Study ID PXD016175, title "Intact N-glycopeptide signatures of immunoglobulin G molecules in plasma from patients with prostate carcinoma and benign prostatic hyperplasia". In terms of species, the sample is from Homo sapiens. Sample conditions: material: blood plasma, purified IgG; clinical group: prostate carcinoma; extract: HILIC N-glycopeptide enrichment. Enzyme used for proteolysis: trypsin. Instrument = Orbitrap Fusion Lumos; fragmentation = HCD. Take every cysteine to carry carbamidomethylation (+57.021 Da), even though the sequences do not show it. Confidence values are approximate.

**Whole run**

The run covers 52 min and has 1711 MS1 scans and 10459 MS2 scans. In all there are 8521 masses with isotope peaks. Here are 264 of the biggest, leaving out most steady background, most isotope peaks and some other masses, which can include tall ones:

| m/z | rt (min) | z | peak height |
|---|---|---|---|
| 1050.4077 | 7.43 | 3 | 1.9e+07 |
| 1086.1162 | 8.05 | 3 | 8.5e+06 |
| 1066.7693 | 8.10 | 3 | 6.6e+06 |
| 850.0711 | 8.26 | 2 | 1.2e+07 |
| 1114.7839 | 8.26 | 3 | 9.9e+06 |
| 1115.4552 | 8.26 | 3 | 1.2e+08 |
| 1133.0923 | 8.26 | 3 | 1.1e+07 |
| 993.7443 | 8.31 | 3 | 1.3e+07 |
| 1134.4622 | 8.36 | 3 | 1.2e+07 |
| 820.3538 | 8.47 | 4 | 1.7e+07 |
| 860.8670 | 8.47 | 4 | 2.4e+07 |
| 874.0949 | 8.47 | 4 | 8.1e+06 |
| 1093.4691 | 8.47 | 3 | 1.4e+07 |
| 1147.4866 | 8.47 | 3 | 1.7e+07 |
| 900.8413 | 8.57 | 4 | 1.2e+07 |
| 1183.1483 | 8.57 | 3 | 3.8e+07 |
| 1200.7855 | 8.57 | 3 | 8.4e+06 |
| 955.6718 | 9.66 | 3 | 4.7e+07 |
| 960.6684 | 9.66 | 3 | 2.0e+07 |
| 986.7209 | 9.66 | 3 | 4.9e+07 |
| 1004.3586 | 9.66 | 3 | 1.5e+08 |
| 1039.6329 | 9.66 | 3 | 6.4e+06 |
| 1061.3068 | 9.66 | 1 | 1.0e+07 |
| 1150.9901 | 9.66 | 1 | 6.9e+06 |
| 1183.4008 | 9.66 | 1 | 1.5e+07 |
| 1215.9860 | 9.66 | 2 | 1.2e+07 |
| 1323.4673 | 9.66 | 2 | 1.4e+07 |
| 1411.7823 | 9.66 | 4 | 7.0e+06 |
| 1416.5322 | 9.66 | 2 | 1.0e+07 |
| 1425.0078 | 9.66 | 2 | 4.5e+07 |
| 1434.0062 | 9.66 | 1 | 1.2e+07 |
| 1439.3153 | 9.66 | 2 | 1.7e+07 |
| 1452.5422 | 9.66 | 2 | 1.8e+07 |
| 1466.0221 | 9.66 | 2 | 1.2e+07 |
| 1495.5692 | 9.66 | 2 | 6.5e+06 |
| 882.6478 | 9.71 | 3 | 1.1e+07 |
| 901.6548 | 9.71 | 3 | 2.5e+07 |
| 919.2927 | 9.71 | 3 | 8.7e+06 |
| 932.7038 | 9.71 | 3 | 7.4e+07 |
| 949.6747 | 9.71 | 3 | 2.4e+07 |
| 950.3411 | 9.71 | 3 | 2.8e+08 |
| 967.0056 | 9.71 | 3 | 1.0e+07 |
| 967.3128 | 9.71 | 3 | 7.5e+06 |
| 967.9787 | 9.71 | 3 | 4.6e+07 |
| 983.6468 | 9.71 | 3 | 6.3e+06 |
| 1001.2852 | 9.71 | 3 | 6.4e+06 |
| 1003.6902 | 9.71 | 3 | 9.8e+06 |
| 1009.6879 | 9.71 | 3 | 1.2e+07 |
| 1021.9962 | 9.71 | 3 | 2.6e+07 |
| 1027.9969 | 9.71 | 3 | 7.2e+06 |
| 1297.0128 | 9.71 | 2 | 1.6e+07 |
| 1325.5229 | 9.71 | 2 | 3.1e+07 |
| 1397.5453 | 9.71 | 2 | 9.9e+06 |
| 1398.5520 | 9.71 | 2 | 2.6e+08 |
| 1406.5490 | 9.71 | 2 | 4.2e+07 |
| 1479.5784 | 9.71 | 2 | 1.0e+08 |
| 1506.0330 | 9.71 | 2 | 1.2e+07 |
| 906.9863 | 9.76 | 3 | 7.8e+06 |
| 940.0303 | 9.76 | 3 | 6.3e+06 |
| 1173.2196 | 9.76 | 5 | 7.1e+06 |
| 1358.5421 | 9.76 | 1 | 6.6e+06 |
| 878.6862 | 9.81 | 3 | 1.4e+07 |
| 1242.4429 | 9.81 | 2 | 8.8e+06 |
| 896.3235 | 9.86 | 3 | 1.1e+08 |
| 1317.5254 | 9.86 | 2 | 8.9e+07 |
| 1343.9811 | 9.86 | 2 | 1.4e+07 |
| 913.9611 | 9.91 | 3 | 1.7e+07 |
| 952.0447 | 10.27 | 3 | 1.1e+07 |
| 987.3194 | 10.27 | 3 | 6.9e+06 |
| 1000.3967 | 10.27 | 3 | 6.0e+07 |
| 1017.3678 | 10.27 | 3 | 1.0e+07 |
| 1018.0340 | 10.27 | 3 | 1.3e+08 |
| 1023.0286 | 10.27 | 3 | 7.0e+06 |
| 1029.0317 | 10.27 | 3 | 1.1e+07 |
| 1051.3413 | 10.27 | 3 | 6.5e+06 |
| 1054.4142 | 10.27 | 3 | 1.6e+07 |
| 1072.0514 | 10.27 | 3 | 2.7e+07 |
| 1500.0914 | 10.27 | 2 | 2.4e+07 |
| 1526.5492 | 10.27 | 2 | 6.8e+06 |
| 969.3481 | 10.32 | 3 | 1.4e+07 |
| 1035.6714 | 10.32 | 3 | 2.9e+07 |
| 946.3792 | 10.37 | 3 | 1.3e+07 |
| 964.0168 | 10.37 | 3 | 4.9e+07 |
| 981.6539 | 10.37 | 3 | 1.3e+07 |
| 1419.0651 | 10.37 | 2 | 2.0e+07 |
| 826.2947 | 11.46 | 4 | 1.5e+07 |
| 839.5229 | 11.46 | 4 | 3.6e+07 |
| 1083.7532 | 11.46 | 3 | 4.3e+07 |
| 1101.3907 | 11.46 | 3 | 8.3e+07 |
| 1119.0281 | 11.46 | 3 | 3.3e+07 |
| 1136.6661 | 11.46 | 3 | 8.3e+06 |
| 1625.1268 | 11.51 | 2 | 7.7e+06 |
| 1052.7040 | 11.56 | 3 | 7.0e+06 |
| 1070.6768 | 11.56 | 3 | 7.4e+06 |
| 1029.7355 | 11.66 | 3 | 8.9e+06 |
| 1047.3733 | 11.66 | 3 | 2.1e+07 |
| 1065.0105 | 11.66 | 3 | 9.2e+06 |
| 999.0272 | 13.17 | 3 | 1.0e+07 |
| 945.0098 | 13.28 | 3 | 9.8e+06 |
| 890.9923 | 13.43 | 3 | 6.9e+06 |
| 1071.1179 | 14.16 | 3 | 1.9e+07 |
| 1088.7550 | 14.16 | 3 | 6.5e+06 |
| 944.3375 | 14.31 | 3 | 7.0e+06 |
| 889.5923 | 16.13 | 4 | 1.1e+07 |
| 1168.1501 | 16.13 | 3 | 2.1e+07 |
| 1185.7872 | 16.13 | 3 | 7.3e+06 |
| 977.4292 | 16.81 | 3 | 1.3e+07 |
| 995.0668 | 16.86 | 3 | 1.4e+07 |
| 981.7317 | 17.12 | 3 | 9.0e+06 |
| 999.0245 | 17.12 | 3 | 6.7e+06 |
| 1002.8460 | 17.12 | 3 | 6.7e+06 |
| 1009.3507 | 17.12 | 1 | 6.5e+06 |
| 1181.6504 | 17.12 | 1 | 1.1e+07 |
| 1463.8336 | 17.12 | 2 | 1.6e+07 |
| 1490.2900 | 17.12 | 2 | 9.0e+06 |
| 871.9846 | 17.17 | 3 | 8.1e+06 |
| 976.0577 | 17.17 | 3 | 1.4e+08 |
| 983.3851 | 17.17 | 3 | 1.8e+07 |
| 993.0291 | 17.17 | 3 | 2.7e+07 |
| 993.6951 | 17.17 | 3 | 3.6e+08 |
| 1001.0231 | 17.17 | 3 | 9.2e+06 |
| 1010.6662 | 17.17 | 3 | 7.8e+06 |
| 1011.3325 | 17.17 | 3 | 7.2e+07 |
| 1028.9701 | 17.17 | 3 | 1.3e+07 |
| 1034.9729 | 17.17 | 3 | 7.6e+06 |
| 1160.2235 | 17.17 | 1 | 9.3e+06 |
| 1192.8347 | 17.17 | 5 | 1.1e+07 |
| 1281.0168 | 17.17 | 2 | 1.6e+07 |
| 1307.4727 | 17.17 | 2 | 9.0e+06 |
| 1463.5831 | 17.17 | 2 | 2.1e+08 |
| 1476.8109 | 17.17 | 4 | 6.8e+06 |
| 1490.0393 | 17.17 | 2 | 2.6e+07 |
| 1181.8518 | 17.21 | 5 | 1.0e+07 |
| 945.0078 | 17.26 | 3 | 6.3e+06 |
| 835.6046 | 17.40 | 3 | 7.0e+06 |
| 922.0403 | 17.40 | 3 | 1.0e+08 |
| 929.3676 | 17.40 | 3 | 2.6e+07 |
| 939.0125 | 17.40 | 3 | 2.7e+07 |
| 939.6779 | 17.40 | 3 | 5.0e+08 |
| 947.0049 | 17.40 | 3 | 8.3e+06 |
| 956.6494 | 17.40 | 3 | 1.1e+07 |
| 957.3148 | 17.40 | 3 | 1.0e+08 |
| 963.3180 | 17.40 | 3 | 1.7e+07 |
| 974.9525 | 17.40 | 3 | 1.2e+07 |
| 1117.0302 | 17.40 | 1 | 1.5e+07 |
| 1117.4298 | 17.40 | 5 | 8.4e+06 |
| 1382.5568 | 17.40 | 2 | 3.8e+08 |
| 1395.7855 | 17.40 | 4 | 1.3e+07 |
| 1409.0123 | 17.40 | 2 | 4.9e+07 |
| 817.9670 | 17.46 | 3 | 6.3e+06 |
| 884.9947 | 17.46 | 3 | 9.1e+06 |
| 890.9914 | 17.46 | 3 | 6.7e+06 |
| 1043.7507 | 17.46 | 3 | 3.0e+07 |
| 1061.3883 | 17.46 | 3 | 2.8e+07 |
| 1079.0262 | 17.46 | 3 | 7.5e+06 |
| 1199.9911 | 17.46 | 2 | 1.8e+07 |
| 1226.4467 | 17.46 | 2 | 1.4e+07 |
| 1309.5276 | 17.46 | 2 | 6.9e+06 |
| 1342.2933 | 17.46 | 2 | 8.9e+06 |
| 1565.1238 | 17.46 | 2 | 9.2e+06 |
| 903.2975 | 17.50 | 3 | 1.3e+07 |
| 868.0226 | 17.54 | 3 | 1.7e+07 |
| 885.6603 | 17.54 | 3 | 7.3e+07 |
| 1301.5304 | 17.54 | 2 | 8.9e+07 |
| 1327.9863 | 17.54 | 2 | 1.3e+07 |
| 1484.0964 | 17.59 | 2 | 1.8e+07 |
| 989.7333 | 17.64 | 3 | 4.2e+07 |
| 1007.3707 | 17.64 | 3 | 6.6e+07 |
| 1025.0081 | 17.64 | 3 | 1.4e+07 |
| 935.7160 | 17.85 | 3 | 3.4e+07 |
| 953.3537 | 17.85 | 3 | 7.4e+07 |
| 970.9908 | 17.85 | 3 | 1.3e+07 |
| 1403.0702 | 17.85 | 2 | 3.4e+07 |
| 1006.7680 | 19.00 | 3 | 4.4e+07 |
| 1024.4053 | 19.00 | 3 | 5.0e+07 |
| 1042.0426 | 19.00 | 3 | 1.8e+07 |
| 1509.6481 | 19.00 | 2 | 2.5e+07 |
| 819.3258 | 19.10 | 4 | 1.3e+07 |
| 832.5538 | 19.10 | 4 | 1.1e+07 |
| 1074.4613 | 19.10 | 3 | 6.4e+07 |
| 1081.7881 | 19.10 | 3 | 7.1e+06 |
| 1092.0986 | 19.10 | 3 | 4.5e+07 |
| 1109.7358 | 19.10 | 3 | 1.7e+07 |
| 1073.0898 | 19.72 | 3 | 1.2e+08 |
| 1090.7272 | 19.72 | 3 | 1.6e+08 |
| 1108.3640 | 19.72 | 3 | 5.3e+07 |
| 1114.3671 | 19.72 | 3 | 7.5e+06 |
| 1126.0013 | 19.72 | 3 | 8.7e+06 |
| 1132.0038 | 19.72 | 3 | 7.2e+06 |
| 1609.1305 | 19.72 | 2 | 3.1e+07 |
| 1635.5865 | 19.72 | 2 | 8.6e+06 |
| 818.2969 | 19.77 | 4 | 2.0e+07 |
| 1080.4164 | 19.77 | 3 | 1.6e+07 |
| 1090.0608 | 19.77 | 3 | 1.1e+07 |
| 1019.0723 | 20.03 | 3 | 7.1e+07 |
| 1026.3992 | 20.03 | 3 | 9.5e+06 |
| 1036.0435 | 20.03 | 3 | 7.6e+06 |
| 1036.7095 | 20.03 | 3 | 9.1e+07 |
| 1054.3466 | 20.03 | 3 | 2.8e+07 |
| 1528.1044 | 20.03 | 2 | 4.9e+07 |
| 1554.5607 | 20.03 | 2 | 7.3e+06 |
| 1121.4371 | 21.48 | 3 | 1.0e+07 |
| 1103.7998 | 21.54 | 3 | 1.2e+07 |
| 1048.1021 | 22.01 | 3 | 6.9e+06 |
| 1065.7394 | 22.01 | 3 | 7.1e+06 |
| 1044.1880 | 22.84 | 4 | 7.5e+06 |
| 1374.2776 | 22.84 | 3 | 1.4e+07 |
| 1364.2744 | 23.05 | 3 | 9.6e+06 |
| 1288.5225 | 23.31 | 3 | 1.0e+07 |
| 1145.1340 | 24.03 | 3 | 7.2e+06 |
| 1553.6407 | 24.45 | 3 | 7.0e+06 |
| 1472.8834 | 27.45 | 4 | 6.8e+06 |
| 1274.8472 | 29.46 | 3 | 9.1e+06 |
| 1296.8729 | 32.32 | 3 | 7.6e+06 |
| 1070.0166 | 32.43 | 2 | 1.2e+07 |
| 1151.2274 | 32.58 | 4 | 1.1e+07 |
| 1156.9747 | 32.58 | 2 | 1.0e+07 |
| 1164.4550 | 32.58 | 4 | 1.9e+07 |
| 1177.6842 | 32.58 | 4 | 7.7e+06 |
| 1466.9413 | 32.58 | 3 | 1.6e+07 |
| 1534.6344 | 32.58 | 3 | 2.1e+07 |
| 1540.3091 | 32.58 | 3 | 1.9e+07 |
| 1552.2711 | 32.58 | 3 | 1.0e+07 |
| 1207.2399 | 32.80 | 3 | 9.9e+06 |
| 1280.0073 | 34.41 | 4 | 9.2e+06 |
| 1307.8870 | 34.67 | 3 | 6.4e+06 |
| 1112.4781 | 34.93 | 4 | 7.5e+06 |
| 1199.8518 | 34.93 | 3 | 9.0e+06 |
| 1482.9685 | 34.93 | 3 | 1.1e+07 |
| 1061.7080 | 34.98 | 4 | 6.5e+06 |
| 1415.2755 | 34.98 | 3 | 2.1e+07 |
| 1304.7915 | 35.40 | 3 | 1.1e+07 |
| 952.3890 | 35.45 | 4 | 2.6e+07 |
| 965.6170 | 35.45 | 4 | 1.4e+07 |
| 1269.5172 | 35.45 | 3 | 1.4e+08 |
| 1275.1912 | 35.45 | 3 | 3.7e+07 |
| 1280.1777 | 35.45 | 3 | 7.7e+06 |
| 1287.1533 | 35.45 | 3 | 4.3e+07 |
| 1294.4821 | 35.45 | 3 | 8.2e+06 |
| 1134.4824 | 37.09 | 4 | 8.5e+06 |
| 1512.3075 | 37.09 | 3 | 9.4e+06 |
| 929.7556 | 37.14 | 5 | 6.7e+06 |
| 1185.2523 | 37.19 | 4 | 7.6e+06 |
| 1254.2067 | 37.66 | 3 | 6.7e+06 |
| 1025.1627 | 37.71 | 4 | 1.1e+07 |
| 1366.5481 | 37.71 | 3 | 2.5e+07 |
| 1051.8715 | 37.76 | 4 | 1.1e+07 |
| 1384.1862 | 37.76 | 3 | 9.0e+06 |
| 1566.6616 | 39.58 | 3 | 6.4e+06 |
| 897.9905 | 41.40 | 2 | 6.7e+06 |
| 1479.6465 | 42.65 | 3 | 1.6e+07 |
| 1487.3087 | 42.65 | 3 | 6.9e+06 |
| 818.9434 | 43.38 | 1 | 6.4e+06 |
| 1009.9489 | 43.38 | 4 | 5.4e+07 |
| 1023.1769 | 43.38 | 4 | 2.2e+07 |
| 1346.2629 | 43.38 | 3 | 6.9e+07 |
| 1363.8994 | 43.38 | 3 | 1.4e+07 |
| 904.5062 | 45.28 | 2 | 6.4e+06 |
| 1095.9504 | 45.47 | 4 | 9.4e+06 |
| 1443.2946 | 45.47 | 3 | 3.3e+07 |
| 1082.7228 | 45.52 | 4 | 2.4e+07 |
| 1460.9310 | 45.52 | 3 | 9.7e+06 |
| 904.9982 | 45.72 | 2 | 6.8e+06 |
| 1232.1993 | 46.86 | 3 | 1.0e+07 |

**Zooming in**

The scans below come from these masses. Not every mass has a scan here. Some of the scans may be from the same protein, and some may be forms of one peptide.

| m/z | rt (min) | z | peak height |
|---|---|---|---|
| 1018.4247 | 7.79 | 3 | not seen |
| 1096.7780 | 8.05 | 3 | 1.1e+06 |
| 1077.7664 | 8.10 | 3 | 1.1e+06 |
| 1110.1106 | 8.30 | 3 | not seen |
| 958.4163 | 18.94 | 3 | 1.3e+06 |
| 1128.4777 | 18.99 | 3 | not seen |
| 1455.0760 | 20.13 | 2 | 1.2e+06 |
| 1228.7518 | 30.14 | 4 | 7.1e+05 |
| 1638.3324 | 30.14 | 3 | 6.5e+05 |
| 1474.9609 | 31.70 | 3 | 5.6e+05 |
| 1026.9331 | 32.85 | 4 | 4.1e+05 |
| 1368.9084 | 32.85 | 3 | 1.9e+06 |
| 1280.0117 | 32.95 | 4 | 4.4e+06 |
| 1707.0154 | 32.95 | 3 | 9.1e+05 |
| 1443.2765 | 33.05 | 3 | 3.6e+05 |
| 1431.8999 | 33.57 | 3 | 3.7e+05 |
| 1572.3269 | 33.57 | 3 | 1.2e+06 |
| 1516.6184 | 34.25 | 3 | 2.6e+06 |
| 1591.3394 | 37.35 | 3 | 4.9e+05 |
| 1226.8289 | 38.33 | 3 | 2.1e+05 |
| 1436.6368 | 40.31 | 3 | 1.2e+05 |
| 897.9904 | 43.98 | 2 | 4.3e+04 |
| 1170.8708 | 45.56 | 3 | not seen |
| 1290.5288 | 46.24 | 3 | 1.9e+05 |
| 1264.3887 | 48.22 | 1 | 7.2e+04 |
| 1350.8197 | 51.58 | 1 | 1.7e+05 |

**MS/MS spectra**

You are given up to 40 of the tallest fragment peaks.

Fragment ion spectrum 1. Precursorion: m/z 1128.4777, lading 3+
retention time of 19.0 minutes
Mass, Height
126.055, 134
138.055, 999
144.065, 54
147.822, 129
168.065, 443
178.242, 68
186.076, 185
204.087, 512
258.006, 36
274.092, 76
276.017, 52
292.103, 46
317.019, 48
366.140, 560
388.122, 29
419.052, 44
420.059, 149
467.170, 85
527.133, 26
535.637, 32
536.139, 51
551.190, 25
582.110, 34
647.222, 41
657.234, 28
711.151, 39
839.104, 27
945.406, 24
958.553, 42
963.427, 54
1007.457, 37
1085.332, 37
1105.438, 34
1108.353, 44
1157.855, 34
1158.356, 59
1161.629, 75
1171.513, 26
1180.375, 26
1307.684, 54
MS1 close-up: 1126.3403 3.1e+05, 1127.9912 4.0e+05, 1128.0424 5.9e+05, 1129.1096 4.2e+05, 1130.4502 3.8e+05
Labelled peaks: -
Leading candidate: no reliable match

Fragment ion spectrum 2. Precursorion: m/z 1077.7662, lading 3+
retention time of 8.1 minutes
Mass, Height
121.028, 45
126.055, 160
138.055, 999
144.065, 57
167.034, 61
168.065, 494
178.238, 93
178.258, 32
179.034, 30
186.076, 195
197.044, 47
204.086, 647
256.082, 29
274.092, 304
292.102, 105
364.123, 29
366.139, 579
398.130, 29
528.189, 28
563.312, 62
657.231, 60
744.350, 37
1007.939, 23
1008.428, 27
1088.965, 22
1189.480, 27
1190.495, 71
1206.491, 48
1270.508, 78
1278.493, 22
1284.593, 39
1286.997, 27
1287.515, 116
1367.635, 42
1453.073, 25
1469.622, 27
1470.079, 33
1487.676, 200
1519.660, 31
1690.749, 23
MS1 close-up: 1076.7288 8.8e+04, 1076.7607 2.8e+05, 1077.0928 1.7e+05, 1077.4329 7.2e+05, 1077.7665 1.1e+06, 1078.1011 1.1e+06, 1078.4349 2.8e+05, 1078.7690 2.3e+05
Labelled peaks: -
Leading candidate: no reliable match

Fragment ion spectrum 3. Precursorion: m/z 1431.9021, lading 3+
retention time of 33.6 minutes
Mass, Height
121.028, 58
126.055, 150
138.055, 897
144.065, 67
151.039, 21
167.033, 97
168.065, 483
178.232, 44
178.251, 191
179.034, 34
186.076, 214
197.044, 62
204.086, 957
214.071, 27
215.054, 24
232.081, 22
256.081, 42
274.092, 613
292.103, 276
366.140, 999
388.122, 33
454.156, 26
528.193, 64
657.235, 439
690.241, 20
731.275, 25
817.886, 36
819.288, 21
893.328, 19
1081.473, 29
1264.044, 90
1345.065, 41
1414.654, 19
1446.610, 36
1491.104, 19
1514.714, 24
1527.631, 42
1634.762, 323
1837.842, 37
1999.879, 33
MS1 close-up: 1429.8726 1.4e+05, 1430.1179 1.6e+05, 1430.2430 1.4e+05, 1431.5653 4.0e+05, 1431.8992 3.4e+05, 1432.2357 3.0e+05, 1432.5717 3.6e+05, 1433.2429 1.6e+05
Labelled peaks: -
Leading candidate: none found

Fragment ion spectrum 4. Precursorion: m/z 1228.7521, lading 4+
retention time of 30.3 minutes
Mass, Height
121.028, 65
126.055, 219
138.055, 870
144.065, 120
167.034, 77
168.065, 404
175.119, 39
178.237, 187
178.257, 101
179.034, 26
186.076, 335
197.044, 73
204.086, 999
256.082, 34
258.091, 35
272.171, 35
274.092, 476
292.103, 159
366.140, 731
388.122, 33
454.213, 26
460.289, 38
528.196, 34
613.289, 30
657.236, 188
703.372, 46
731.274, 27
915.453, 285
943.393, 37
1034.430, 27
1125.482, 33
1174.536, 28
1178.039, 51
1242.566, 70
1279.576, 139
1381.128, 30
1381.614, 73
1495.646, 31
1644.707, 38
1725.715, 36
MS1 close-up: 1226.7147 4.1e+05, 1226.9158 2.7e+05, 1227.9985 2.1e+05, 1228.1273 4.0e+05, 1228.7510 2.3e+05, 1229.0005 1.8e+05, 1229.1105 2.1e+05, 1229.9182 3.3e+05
Labelled peaks: 175.119 = y1 | 460.289 = y4 | 703.372 = y6 | 915.453 = y8 | 1174.536 = y10 | 1495.646 = y13 | 138.055 = HexNAc fragment oxonium | 144.065 = HexNAc fragment oxonium | 168.065 = HexNAc-2H2O oxonium | 186.076 = HexNAc-H2O oxonium | 204.086 = HexNAc oxonium | 366.140 = HexHexNAc oxonium | 528.196 = Hex2HexNAc oxonium | 1178.039 = Y0++ | 1279.576 = Y1++ | 1381.128 = Y2++
Leading candidate: GLTFQQNASSM(ox)CVPDQDTAIR, glycosylated (about 2556 Da of glycan, composition uncertain), taking the precursor as the M+1 isotope peak
Conf.: 0.90

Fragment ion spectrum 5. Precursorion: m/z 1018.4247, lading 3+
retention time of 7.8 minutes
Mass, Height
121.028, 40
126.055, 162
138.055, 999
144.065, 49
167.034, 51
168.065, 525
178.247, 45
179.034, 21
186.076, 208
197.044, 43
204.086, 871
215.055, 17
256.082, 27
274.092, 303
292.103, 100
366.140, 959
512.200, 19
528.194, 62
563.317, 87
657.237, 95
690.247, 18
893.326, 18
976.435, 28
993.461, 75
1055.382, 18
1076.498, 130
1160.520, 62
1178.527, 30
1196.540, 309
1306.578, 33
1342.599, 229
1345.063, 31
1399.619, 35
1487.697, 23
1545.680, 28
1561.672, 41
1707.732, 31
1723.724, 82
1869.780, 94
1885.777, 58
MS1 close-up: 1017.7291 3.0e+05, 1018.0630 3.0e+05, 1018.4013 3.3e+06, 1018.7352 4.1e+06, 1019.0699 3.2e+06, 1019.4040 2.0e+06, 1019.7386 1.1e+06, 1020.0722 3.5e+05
Labelled peaks: -
Leading candidate: not identified

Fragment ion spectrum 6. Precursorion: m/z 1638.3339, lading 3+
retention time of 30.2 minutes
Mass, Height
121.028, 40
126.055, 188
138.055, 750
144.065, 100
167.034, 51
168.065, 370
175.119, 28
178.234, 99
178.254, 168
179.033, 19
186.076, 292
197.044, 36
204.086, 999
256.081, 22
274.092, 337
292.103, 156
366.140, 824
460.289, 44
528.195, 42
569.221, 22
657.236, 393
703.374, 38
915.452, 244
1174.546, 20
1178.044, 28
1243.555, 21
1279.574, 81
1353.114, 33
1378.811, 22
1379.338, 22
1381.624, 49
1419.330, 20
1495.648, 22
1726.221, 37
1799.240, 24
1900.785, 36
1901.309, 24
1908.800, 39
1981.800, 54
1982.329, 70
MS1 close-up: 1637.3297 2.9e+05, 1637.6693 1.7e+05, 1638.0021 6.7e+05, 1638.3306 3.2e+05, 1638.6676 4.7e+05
Labelled peaks: 175.119 = y1 | 460.289 = y4 | 703.374 = y6 | 915.452 = y8 | 1174.546 = y10 | 1495.648 = y13 | 138.055 = HexNAc fragment oxonium | 144.065 = HexNAc fragment oxonium | 168.065 = HexNAc-2H2O oxonium | 186.076 = HexNAc-H2O oxonium | 204.086 = HexNAc oxonium | 366.140 = HexHexNAc oxonium | 528.195 = Hex2HexNAc oxonium | 1178.044 = Y0++ | 1279.574 = Y1++
Leading candidate: GLTFQQNASSM(ox)CVPDQDTAIR carrying about 2556 Da of N-glycan of unsettled composition, taking the precursor as the M+2 isotope peak
Conf.: 0.90

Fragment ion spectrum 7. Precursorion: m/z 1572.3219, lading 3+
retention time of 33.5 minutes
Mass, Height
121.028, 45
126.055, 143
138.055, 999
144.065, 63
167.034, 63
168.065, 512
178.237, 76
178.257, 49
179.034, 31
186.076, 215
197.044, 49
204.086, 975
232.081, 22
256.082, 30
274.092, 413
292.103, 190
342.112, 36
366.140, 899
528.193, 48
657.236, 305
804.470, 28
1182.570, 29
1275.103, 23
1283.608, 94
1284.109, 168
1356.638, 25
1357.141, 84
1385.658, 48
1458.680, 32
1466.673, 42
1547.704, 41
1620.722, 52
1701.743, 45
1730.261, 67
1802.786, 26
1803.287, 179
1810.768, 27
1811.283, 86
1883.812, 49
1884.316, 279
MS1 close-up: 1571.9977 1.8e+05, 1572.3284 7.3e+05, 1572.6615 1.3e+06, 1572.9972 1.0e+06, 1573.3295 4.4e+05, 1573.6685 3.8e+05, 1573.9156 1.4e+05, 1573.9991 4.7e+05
Labelled peaks: -
Leading candidate: unknown

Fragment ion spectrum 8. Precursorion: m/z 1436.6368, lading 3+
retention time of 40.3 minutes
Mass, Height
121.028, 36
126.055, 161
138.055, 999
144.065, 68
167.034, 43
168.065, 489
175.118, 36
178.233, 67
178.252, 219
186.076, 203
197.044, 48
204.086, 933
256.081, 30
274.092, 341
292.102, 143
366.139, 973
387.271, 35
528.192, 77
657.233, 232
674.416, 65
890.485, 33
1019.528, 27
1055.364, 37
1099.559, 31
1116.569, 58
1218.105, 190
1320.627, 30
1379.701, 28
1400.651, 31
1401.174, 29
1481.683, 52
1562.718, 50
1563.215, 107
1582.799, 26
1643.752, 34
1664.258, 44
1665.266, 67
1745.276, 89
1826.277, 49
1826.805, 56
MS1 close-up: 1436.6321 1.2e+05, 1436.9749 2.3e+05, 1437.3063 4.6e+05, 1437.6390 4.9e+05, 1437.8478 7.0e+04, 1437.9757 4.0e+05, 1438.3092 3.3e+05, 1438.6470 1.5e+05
Labelled peaks: 175.118 = y1 | 387.271 = y3 | 674.416 = y6 | 890.485 = y8 | 1019.528 = y9 | 1379.701 = y12 | 1099.559 = b10 | 1116.569 = y10-NH3 | 138.055 = HexNAc fragment oxonium | 144.065 = HexNAc fragment oxonium | 168.065 = HexNAc-2H2O oxonium | 186.076 = HexNAc-H2O oxonium | 204.086 = HexNAc oxonium | 274.092 = NeuAc-H2O oxonium | 292.102 = NeuAc oxonium | 366.139 = HexHexNAc oxonium | 528.192 = Hex2HexNAc oxonium | 657.233 = HexHexNAcNeuAc oxonium | 1218.105 = Y1++ | 1481.683 = Y4++ | 1562.718 = Y5++ | 1563.215 = Y5++ iso1
Leading candidate: LDAPTNLQFVNETDSTVLVR carrying about 2076 Da of N-glycan of unsettled composition
Conf.: 0.90

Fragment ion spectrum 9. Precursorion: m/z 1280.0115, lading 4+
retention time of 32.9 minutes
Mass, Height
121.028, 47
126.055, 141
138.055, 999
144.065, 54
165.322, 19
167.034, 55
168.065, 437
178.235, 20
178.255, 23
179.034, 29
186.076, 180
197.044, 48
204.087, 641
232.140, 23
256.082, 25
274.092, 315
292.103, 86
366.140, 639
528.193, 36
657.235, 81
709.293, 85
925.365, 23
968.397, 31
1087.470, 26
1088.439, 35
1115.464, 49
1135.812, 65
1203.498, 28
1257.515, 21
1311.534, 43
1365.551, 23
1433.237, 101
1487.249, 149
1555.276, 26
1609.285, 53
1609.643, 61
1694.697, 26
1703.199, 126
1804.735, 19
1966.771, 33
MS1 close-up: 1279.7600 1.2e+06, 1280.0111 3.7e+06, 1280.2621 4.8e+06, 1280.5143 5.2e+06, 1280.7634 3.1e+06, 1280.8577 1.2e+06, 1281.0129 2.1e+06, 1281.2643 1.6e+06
Labelled peaks: 232.140 = y2 | 709.293 = y6 | 925.365 = y8 | 1088.439 = y9 | 968.397 = b10 | 1115.464 = b11 | 1257.515 = y20-H2O++ | 1087.470 = a11 | 138.055 = HexNAc fragment oxonium | 144.065 = HexNAc fragment oxonium | 168.065 = HexNAc-2H2O oxonium | 186.076 = HexNAc-H2O oxonium | 204.087 = HexNAc oxonium | 274.092 = NeuAc-H2O oxonium | 292.103 = NeuAc oxonium | 366.140 = HexHexNAc oxonium | 528.193 = Hex2HexNAc oxonium | 657.235 = HexHexNAcNeuAc oxonium | 1135.812 = Y1+++ | 1203.498 = Y2+++ | 1311.534 = Y4+++ | 1365.551 = Y5+++ | 1703.199 = Y1++
Leading candidate: GGNSNGALCHFPFLYNNHN(HexNAc4Hex5NeuAc1)YTDCTSEGR selected as M+1
Conf.: 0.90

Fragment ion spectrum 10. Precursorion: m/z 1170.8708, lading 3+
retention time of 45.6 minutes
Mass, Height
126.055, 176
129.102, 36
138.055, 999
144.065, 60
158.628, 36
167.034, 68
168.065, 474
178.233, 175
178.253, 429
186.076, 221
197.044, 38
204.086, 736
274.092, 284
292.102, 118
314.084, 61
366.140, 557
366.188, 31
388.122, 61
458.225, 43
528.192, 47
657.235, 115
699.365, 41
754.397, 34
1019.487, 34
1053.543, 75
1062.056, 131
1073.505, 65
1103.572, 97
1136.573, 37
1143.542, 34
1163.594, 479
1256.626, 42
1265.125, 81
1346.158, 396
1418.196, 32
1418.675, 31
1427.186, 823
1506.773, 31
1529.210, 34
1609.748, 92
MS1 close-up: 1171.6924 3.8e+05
Labelled peaks: 754.397 = y6 | 458.225 = b4 | 699.365 = b6 | 1143.542 = b10 | 1256.626 = b11 | 1506.773 = b13 | 129.102 = y1-H2O | 138.055 = HexNAc fragment oxonium | 144.065 = HexNAc fragment oxonium | 168.065 = HexNAc-2H2O oxonium | 186.076 = HexNAc-H2O oxonium | 204.086 = HexNAc oxonium | 274.092 = NeuAc-H2O oxonium | 292.102 = NeuAc oxonium | 366.140 = HexHexNAc oxonium | 528.192 = Hex2HexNAc oxonium | 657.235 = HexHexNAcNeuAc oxonium | 1062.056 = Y0++ | 1163.594 = Y1++ | 1265.125 = Y2++ | 1346.158 = Y3++ | 1427.186 = Y4++
Leading candidate: VDKDLQSLEDILHQVEN(HexNAc3Hex3NeuAc1)K selected as M+1
Conf.: 0.90

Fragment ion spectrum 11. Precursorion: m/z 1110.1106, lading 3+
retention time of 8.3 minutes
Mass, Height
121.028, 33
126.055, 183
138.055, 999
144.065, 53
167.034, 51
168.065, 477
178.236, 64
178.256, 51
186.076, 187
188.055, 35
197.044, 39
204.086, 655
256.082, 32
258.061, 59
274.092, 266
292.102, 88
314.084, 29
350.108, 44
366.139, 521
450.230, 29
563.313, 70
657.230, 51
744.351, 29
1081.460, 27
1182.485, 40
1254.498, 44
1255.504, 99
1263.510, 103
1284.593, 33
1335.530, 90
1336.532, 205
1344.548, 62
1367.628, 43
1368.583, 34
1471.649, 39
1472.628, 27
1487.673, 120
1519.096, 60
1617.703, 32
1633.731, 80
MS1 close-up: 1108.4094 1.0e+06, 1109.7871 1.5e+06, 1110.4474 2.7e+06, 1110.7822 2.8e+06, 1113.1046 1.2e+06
Labelled peaks: 450.230 = y4 | 563.313 = y5 | 138.055 = HexNAc fragment oxonium | 144.065 = HexNAc fragment oxonium | 168.065 = HexNAc-2H2O oxonium | 186.076 = HexNAc-H2O oxonium | 204.086 = HexNAc oxonium | 274.092 = NeuAc-H2O oxonium | 292.102 = NeuAc oxonium | 366.139 = HexHexNAc oxonium | 657.230 = HexHexNAcNeuAc oxonium | 744.351 = Y1++ | 1284.593 = Y0 | 1487.673 = Y1
Leading candidate: YKNNSDISSTR, glycosylated (about 2043 Da of glycan, composition uncertain), taking the precursor as the M+1 isotope peak
Conf.: 0.90

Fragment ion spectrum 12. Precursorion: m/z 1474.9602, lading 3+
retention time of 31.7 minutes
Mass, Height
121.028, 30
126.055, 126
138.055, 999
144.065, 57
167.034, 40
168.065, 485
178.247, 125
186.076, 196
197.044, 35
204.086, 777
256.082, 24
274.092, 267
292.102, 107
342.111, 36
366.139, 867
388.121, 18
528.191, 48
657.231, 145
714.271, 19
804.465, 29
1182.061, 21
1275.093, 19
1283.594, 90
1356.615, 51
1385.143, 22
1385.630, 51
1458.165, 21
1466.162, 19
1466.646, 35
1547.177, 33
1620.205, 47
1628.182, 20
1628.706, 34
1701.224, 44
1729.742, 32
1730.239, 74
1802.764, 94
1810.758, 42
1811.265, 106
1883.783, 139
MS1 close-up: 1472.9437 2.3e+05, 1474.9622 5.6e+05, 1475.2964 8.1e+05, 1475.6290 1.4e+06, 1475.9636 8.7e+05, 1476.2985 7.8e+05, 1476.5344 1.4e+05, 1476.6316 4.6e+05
Labelled peaks: -
Leading candidate: no peptide assigned

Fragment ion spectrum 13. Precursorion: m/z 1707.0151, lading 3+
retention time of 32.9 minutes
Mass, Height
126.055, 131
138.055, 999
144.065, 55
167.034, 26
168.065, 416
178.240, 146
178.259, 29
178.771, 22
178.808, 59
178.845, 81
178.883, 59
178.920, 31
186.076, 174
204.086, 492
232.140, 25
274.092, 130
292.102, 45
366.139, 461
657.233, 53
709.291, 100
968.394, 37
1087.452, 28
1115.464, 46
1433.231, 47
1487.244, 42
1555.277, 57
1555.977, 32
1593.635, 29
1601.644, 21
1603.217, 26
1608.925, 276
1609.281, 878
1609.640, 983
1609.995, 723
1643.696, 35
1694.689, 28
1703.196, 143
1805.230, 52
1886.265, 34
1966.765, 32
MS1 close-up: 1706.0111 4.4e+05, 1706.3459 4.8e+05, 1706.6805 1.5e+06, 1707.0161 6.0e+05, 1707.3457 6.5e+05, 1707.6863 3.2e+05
Labelled peaks: -
Leading candidate: no reliable match

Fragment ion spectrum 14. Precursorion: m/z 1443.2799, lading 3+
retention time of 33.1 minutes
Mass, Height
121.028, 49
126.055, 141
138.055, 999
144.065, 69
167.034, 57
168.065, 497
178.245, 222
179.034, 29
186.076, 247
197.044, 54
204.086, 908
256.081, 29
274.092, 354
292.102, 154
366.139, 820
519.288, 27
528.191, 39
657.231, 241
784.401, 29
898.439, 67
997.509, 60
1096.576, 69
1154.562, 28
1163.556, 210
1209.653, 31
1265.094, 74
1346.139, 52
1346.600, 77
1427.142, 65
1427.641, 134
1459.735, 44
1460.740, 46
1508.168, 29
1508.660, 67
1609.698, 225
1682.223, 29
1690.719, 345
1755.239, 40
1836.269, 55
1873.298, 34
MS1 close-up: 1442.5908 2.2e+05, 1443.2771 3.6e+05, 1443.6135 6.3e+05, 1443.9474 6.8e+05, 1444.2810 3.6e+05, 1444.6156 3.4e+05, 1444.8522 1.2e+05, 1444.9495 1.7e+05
Labelled peaks: 519.288 = y5 | 784.401 = y7 | 898.439 = y8 | 997.509 = y9 | 1096.576 = y10 | 1209.653 = y11 | 138.055 = HexNAc fragment oxonium | 144.065 = HexNAc fragment oxonium | 168.065 = HexNAc-2H2O oxonium | 186.076 = HexNAc-H2O oxonium | 204.086 = HexNAc oxonium | 274.092 = NeuAc-H2O oxonium | 292.102 = NeuAc oxonium | 366.139 = HexHexNAc oxonium | 528.191 = Hex2HexNAc oxonium | 657.231 = HexHexNAcNeuAc oxonium | 1163.556 = Y1++ | 1265.094 = Y2++ | 1346.139 = Y3++ | 1427.142 = Y4++ | 1508.168 = Y5++ | 1427.641 = Y4++ iso1 | 1508.660 = Y5++ iso1
Leading candidate: EGYSN(HexNAc4Hex5NeuAc2)ISYIVVNHQGISSR
Conf.: 0.90

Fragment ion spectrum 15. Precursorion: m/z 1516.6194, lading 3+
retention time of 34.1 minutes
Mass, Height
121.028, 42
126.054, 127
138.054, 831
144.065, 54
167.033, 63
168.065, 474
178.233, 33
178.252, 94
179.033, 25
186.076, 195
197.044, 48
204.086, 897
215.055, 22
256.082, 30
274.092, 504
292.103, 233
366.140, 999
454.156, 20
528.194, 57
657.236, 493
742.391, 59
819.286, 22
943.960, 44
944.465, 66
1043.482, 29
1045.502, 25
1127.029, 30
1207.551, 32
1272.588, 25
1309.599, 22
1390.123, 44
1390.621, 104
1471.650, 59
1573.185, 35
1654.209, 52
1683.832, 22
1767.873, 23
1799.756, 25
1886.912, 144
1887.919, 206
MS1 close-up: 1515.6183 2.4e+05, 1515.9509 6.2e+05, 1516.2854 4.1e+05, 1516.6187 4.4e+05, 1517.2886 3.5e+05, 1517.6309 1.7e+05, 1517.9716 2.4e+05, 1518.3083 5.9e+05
Labelled peaks: 742.391 = y5 | 1043.482 = y8 | 1272.588 = y10 | 138.054 = HexNAc fragment oxonium | 144.065 = HexNAc fragment oxonium | 168.065 = HexNAc-2H2O oxonium | 186.076 = HexNAc-H2O oxonium | 204.086 = HexNAc oxonium | 366.140 = HexHexNAc oxonium | 528.194 = Hex2HexNAc oxonium | 943.960 = Y1++ | 1045.502 = Y2++ | 1207.551 = Y4++ | 1683.832 = Y0 | 1886.912 = Y1 | 944.465 = Y1++ iso1 | 1887.919 = Y1 iso1
Leading candidate: LANLTQGEDQYYLR, glycosylated (about 2864 Da of glycan, composition uncertain)
Conf.: 0.90

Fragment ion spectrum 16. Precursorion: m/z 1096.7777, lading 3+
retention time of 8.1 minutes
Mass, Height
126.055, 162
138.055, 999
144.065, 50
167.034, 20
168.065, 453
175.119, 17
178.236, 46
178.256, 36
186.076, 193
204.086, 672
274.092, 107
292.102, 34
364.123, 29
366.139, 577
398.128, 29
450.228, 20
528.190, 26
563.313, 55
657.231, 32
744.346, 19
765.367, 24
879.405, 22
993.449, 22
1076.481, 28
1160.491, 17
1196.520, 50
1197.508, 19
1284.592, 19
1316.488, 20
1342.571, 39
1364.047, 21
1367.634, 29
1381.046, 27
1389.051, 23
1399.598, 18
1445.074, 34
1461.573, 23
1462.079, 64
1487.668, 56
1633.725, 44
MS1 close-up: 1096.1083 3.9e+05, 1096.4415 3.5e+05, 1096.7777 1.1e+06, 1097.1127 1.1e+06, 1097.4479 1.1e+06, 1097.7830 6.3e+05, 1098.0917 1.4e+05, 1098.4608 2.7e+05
Labelled peaks: 175.119 = y1 | 450.228 = y4 | 563.313 = y5 | 765.367 = y7 | 879.405 = y8 | 993.449 = y9 | 138.055 = HexNAc fragment oxonium | 144.065 = HexNAc fragment oxonium | 168.065 = HexNAc-2H2O oxonium | 186.076 = HexNAc-H2O oxonium | 204.086 = HexNAc oxonium | 274.092 = NeuAc-H2O oxonium | 292.102 = NeuAc oxonium | 366.139 = HexHexNAc oxonium | 528.190 = Hex2HexNAc oxonium | 657.231 = HexHexNAcNeuAc oxonium | 744.346 = Y1++ | 1284.592 = Y0 | 1487.668 = Y1
Leading candidate: YKN(HexNAc3Hex5NeuAc2)NSDISSTR selected as M+2
Conf.: 0.90

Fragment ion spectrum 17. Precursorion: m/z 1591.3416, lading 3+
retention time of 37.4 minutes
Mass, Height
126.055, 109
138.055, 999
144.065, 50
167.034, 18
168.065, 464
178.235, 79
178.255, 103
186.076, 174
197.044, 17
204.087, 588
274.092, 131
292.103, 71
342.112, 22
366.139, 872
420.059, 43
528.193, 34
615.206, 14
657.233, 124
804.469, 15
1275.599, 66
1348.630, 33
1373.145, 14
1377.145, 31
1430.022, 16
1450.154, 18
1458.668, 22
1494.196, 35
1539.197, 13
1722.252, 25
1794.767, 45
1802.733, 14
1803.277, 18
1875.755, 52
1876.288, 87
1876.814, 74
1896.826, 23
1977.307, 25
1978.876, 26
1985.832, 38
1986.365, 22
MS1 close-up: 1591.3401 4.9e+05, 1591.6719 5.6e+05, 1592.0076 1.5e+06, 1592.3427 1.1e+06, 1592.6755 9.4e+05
Labelled peaks: -
Leading candidate: not identified

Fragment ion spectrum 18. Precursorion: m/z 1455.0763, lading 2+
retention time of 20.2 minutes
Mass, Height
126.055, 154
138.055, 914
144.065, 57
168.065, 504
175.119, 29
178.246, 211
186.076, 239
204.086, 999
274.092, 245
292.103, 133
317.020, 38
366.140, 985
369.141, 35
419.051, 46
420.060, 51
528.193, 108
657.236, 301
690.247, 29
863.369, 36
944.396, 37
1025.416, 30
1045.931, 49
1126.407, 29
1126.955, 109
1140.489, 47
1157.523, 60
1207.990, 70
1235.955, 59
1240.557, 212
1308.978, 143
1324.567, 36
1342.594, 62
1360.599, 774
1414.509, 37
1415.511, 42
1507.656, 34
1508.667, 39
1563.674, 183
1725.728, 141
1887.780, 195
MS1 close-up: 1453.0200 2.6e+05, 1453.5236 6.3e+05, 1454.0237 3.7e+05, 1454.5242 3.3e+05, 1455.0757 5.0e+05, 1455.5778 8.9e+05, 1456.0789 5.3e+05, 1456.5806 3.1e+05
Labelled peaks: -
Leading candidate: not identified

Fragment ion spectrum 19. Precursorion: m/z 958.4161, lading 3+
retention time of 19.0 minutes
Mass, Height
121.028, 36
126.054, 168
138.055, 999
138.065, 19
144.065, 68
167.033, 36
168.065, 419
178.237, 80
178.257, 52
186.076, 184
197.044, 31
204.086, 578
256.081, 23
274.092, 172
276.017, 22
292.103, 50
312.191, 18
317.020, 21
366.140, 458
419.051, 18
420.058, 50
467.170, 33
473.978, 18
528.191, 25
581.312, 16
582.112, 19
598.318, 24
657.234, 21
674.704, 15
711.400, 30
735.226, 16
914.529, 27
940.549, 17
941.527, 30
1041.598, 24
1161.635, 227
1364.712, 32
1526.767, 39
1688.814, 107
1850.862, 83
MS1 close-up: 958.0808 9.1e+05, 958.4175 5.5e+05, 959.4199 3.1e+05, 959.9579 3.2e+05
Labelled peaks: 312.191 = b3 | 598.318 = b6 | 711.400 = b7 | 138.055 = HexNAc fragment oxonium | 144.065 = HexNAc fragment oxonium | 168.065 = HexNAc-2H2O oxonium | 186.076 = HexNAc-H2O oxonium | 204.086 = HexNAc oxonium | 274.092 = NeuAc-H2O oxonium | 292.103 = NeuAc oxonium | 366.140 = HexHexNAc oxonium | 528.191 = Hex2HexNAc oxonium | 581.312 = Y1++ | 657.234 = HexHexNAcNeuAc oxonium | 1161.635 = Y1 | 1364.712 = Y2 | 1526.767 = Y3 | 1688.814 = Y4 | 1850.862 = Y5
Leading candidate: TPLTAN(HexNAc4Hex5NeuAc1)ITK selected as M+1
Conf.: 0.90

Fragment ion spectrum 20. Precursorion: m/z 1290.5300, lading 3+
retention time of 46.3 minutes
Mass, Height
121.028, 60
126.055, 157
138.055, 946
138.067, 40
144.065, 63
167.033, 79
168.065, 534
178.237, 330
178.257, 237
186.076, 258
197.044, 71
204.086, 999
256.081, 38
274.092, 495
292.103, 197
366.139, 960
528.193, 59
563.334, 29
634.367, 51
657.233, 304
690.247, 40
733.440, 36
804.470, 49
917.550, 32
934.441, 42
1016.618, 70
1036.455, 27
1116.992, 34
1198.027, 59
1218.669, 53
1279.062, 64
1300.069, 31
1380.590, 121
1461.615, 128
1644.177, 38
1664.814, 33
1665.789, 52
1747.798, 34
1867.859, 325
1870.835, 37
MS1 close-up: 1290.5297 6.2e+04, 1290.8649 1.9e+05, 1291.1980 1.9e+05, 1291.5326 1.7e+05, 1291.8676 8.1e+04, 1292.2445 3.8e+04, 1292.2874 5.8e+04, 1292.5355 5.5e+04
Labelled peaks: 563.334 = y5 | 634.367 = y6 | 733.440 = y7 | 804.470 = y8 | 917.550 = y9 | 1016.618 = y10 | 1218.669 = y12 | 138.055 = HexNAc fragment oxonium | 144.065 = HexNAc fragment oxonium | 168.065 = HexNAc-2H2O oxonium | 186.076 = HexNAc-H2O oxonium | 204.086 = HexNAc oxonium | 274.092 = NeuAc-H2O oxonium | 292.103 = NeuAc oxonium | 366.139 = HexHexNAc oxonium | 528.193 = Hex2HexNAc oxonium | 657.233 = HexHexNAcNeuAc oxonium | 934.441 = Y1++ | 1116.992 = Y3++ | 1198.027 = Y4++ | 1279.062 = Y5++ | 1664.814 = Y0 | 1867.859 = Y1
Leading candidate: GCN(HexNAc4Hex5NeuAc2)DSDVLAVAGFALR
Conf.: 0.90

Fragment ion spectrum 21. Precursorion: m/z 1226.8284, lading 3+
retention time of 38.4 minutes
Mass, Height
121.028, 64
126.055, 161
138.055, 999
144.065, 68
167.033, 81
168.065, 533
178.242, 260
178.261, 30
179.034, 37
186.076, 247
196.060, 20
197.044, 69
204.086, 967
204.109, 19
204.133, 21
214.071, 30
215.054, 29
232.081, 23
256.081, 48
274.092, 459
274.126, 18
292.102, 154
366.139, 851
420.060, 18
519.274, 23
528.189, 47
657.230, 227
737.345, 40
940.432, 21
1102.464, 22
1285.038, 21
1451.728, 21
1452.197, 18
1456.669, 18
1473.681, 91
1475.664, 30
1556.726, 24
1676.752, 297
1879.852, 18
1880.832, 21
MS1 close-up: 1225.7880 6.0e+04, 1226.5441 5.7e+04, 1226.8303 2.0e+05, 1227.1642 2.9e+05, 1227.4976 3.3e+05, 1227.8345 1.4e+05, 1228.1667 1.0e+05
Labelled peaks: 204.133 = y2 | 519.274 = y5 | 737.345 = y7 | 138.055 = HexNAc fragment oxonium | 144.065 = HexNAc fragment oxonium | 168.065 = HexNAc-2H2O oxonium | 186.076 = HexNAc-H2O oxonium | 204.086 = HexNAc oxonium | 274.092 = NeuAc-H2O oxonium | 292.102 = NeuAc oxonium | 366.139 = HexHexNAc oxonium | 528.189 = Hex2HexNAc oxonium | 657.230 = HexHexNAcNeuAc oxonium | 940.432 = Y2++ | 1473.681 = Y0 | 1676.752 = Y1 | 1879.852 = Y2
Leading candidate: GAFISN(HexNAc4Hex5NeuAc2)FSMTVDGK
Conf.: 0.90

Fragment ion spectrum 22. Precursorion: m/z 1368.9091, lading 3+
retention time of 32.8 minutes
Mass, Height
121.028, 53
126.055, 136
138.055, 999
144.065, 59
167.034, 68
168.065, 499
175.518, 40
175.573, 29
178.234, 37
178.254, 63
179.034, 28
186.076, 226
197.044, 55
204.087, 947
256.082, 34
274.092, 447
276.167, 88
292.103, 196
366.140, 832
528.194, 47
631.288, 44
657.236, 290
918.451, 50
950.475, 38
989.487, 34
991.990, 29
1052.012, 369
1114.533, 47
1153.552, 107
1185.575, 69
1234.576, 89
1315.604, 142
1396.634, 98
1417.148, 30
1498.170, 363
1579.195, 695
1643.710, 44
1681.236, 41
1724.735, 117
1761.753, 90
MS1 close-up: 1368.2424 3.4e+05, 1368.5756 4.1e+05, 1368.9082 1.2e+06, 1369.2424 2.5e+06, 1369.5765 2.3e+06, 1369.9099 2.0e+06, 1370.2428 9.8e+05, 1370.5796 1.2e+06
Labelled peaks: 276.167 = y2 | 631.288 = b5 | 1114.533 = b9 | 1185.575 = b10 | 138.055 = HexNAc fragment oxonium | 144.065 = HexNAc fragment oxonium | 168.065 = HexNAc-2H2O oxonium | 186.076 = HexNAc-H2O oxonium | 204.087 = HexNAc oxonium | 274.092 = NeuAc-H2O oxonium | 292.103 = NeuAc oxonium | 366.140 = HexHexNAc oxonium | 528.194 = Hex2HexNAc oxonium | 657.236 = HexHexNAcNeuAc oxonium | 950.475 = Y0++ | 1052.012 = Y1++ | 1153.552 = Y2++ | 1234.576 = Y3++ | 1315.604 = Y4++ | 1396.634 = Y5++
Leading candidate: KVCQDCPLLAPLN(HexNAc4Hex5NeuAc2)DTR
Conf.: 0.90

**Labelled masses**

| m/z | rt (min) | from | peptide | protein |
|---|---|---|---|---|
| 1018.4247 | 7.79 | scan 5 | unassigned | - |
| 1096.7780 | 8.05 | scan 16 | YKN(HexNAc3Hex5NeuAc2)NSDISSTR selected as M+2 | IGHM |
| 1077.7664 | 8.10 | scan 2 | unassigned | - |
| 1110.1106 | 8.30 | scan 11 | YKNNSDISSTR plus an N-glycan near 2043 Da; its composition is open, taking the precursor as the M+1 isotope peak | IGHM |
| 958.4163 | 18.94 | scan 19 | TPLTAN(HexNAc4Hex5NeuAc1)ITK selected as M+1 | Immunoglobulin alpha-2 heavy chain (P0DOX2) (or a close relative) |
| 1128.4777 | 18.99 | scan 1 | unassigned | - |
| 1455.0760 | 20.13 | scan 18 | unassigned | - |
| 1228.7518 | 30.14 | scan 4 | GLTFQQNASSM(ox)CVPDQDTAIR carrying about 2556 Da of N-glycan of unsettled composition, taking the precursor as the M+1 isotope peak | IGHM (or a close relative) |
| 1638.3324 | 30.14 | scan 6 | GLTFQQNASSM(ox)CVPDQDTAIR carrying about 2556 Da of N-glycan of unsettled composition, taking the precursor as the M+2 isotope peak | IGHM (or a close relative) |
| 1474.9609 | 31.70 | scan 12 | unassigned | - |
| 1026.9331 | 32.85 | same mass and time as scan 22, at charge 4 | KVCQDCPLLAPLN(HexNAc4Hex5NeuAc2)DTR | AHSG |
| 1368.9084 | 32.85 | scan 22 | KVCQDCPLLAPLN(HexNAc4Hex5NeuAc2)DTR | AHSG |
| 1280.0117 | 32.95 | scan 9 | GGNSNGALCHFPFLYNNHN(HexNAc4Hex5NeuAc1)YTDCTSEGR selected as M+1 | FN1 |
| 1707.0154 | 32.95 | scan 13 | unassigned | - |
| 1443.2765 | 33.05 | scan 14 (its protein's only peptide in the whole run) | EGYSN(HexNAc4Hex5NeuAc2)ISYIVVNHQGISSR | SELENOP (rests on one peptide) |
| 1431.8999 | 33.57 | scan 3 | unassigned | - |
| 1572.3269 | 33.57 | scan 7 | unassigned | - |
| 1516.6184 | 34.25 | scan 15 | LANLTQGEDQYYLR, glycosylated (about 2864 Da of glycan, composition uncertain) | CLU |
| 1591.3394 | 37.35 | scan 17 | unassigned | - |
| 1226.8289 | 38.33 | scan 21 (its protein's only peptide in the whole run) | GAFISN(HexNAc4Hex5NeuAc2)FSMTVDGK | ITIH2 (rests on one peptide) |
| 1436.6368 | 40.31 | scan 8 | LDAPTNLQFVNETDSTVLVR, glycosylated (about 2076 Da of glycan, composition uncertain) | FN1 |
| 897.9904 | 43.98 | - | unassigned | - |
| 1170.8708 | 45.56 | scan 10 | VDKDLQSLEDILHQVEN(HexNAc3Hex3NeuAc1)K selected as M+1 | FGG |
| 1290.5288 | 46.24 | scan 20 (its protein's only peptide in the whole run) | GCN(HexNAc4Hex5NeuAc2)DSDVLAVAGFALR | FETUB (rests on one peptide) |
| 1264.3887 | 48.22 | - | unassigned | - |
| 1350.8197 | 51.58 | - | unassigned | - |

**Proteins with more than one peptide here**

- Scans 4, 6, 11 and 16: 2 peptides of Immunoglobulin heavy constant mu (IGHM, P01871). These scans cover residues 44-54 and 203-223 of its 474 residues. 1 of the peptides could also come from a close relative.
- Scans 8 and 9: 2 peptides of Fibronectin (FN1, P02751). These scans cover residues 412-439 and 997-1016 of its 2477 residues.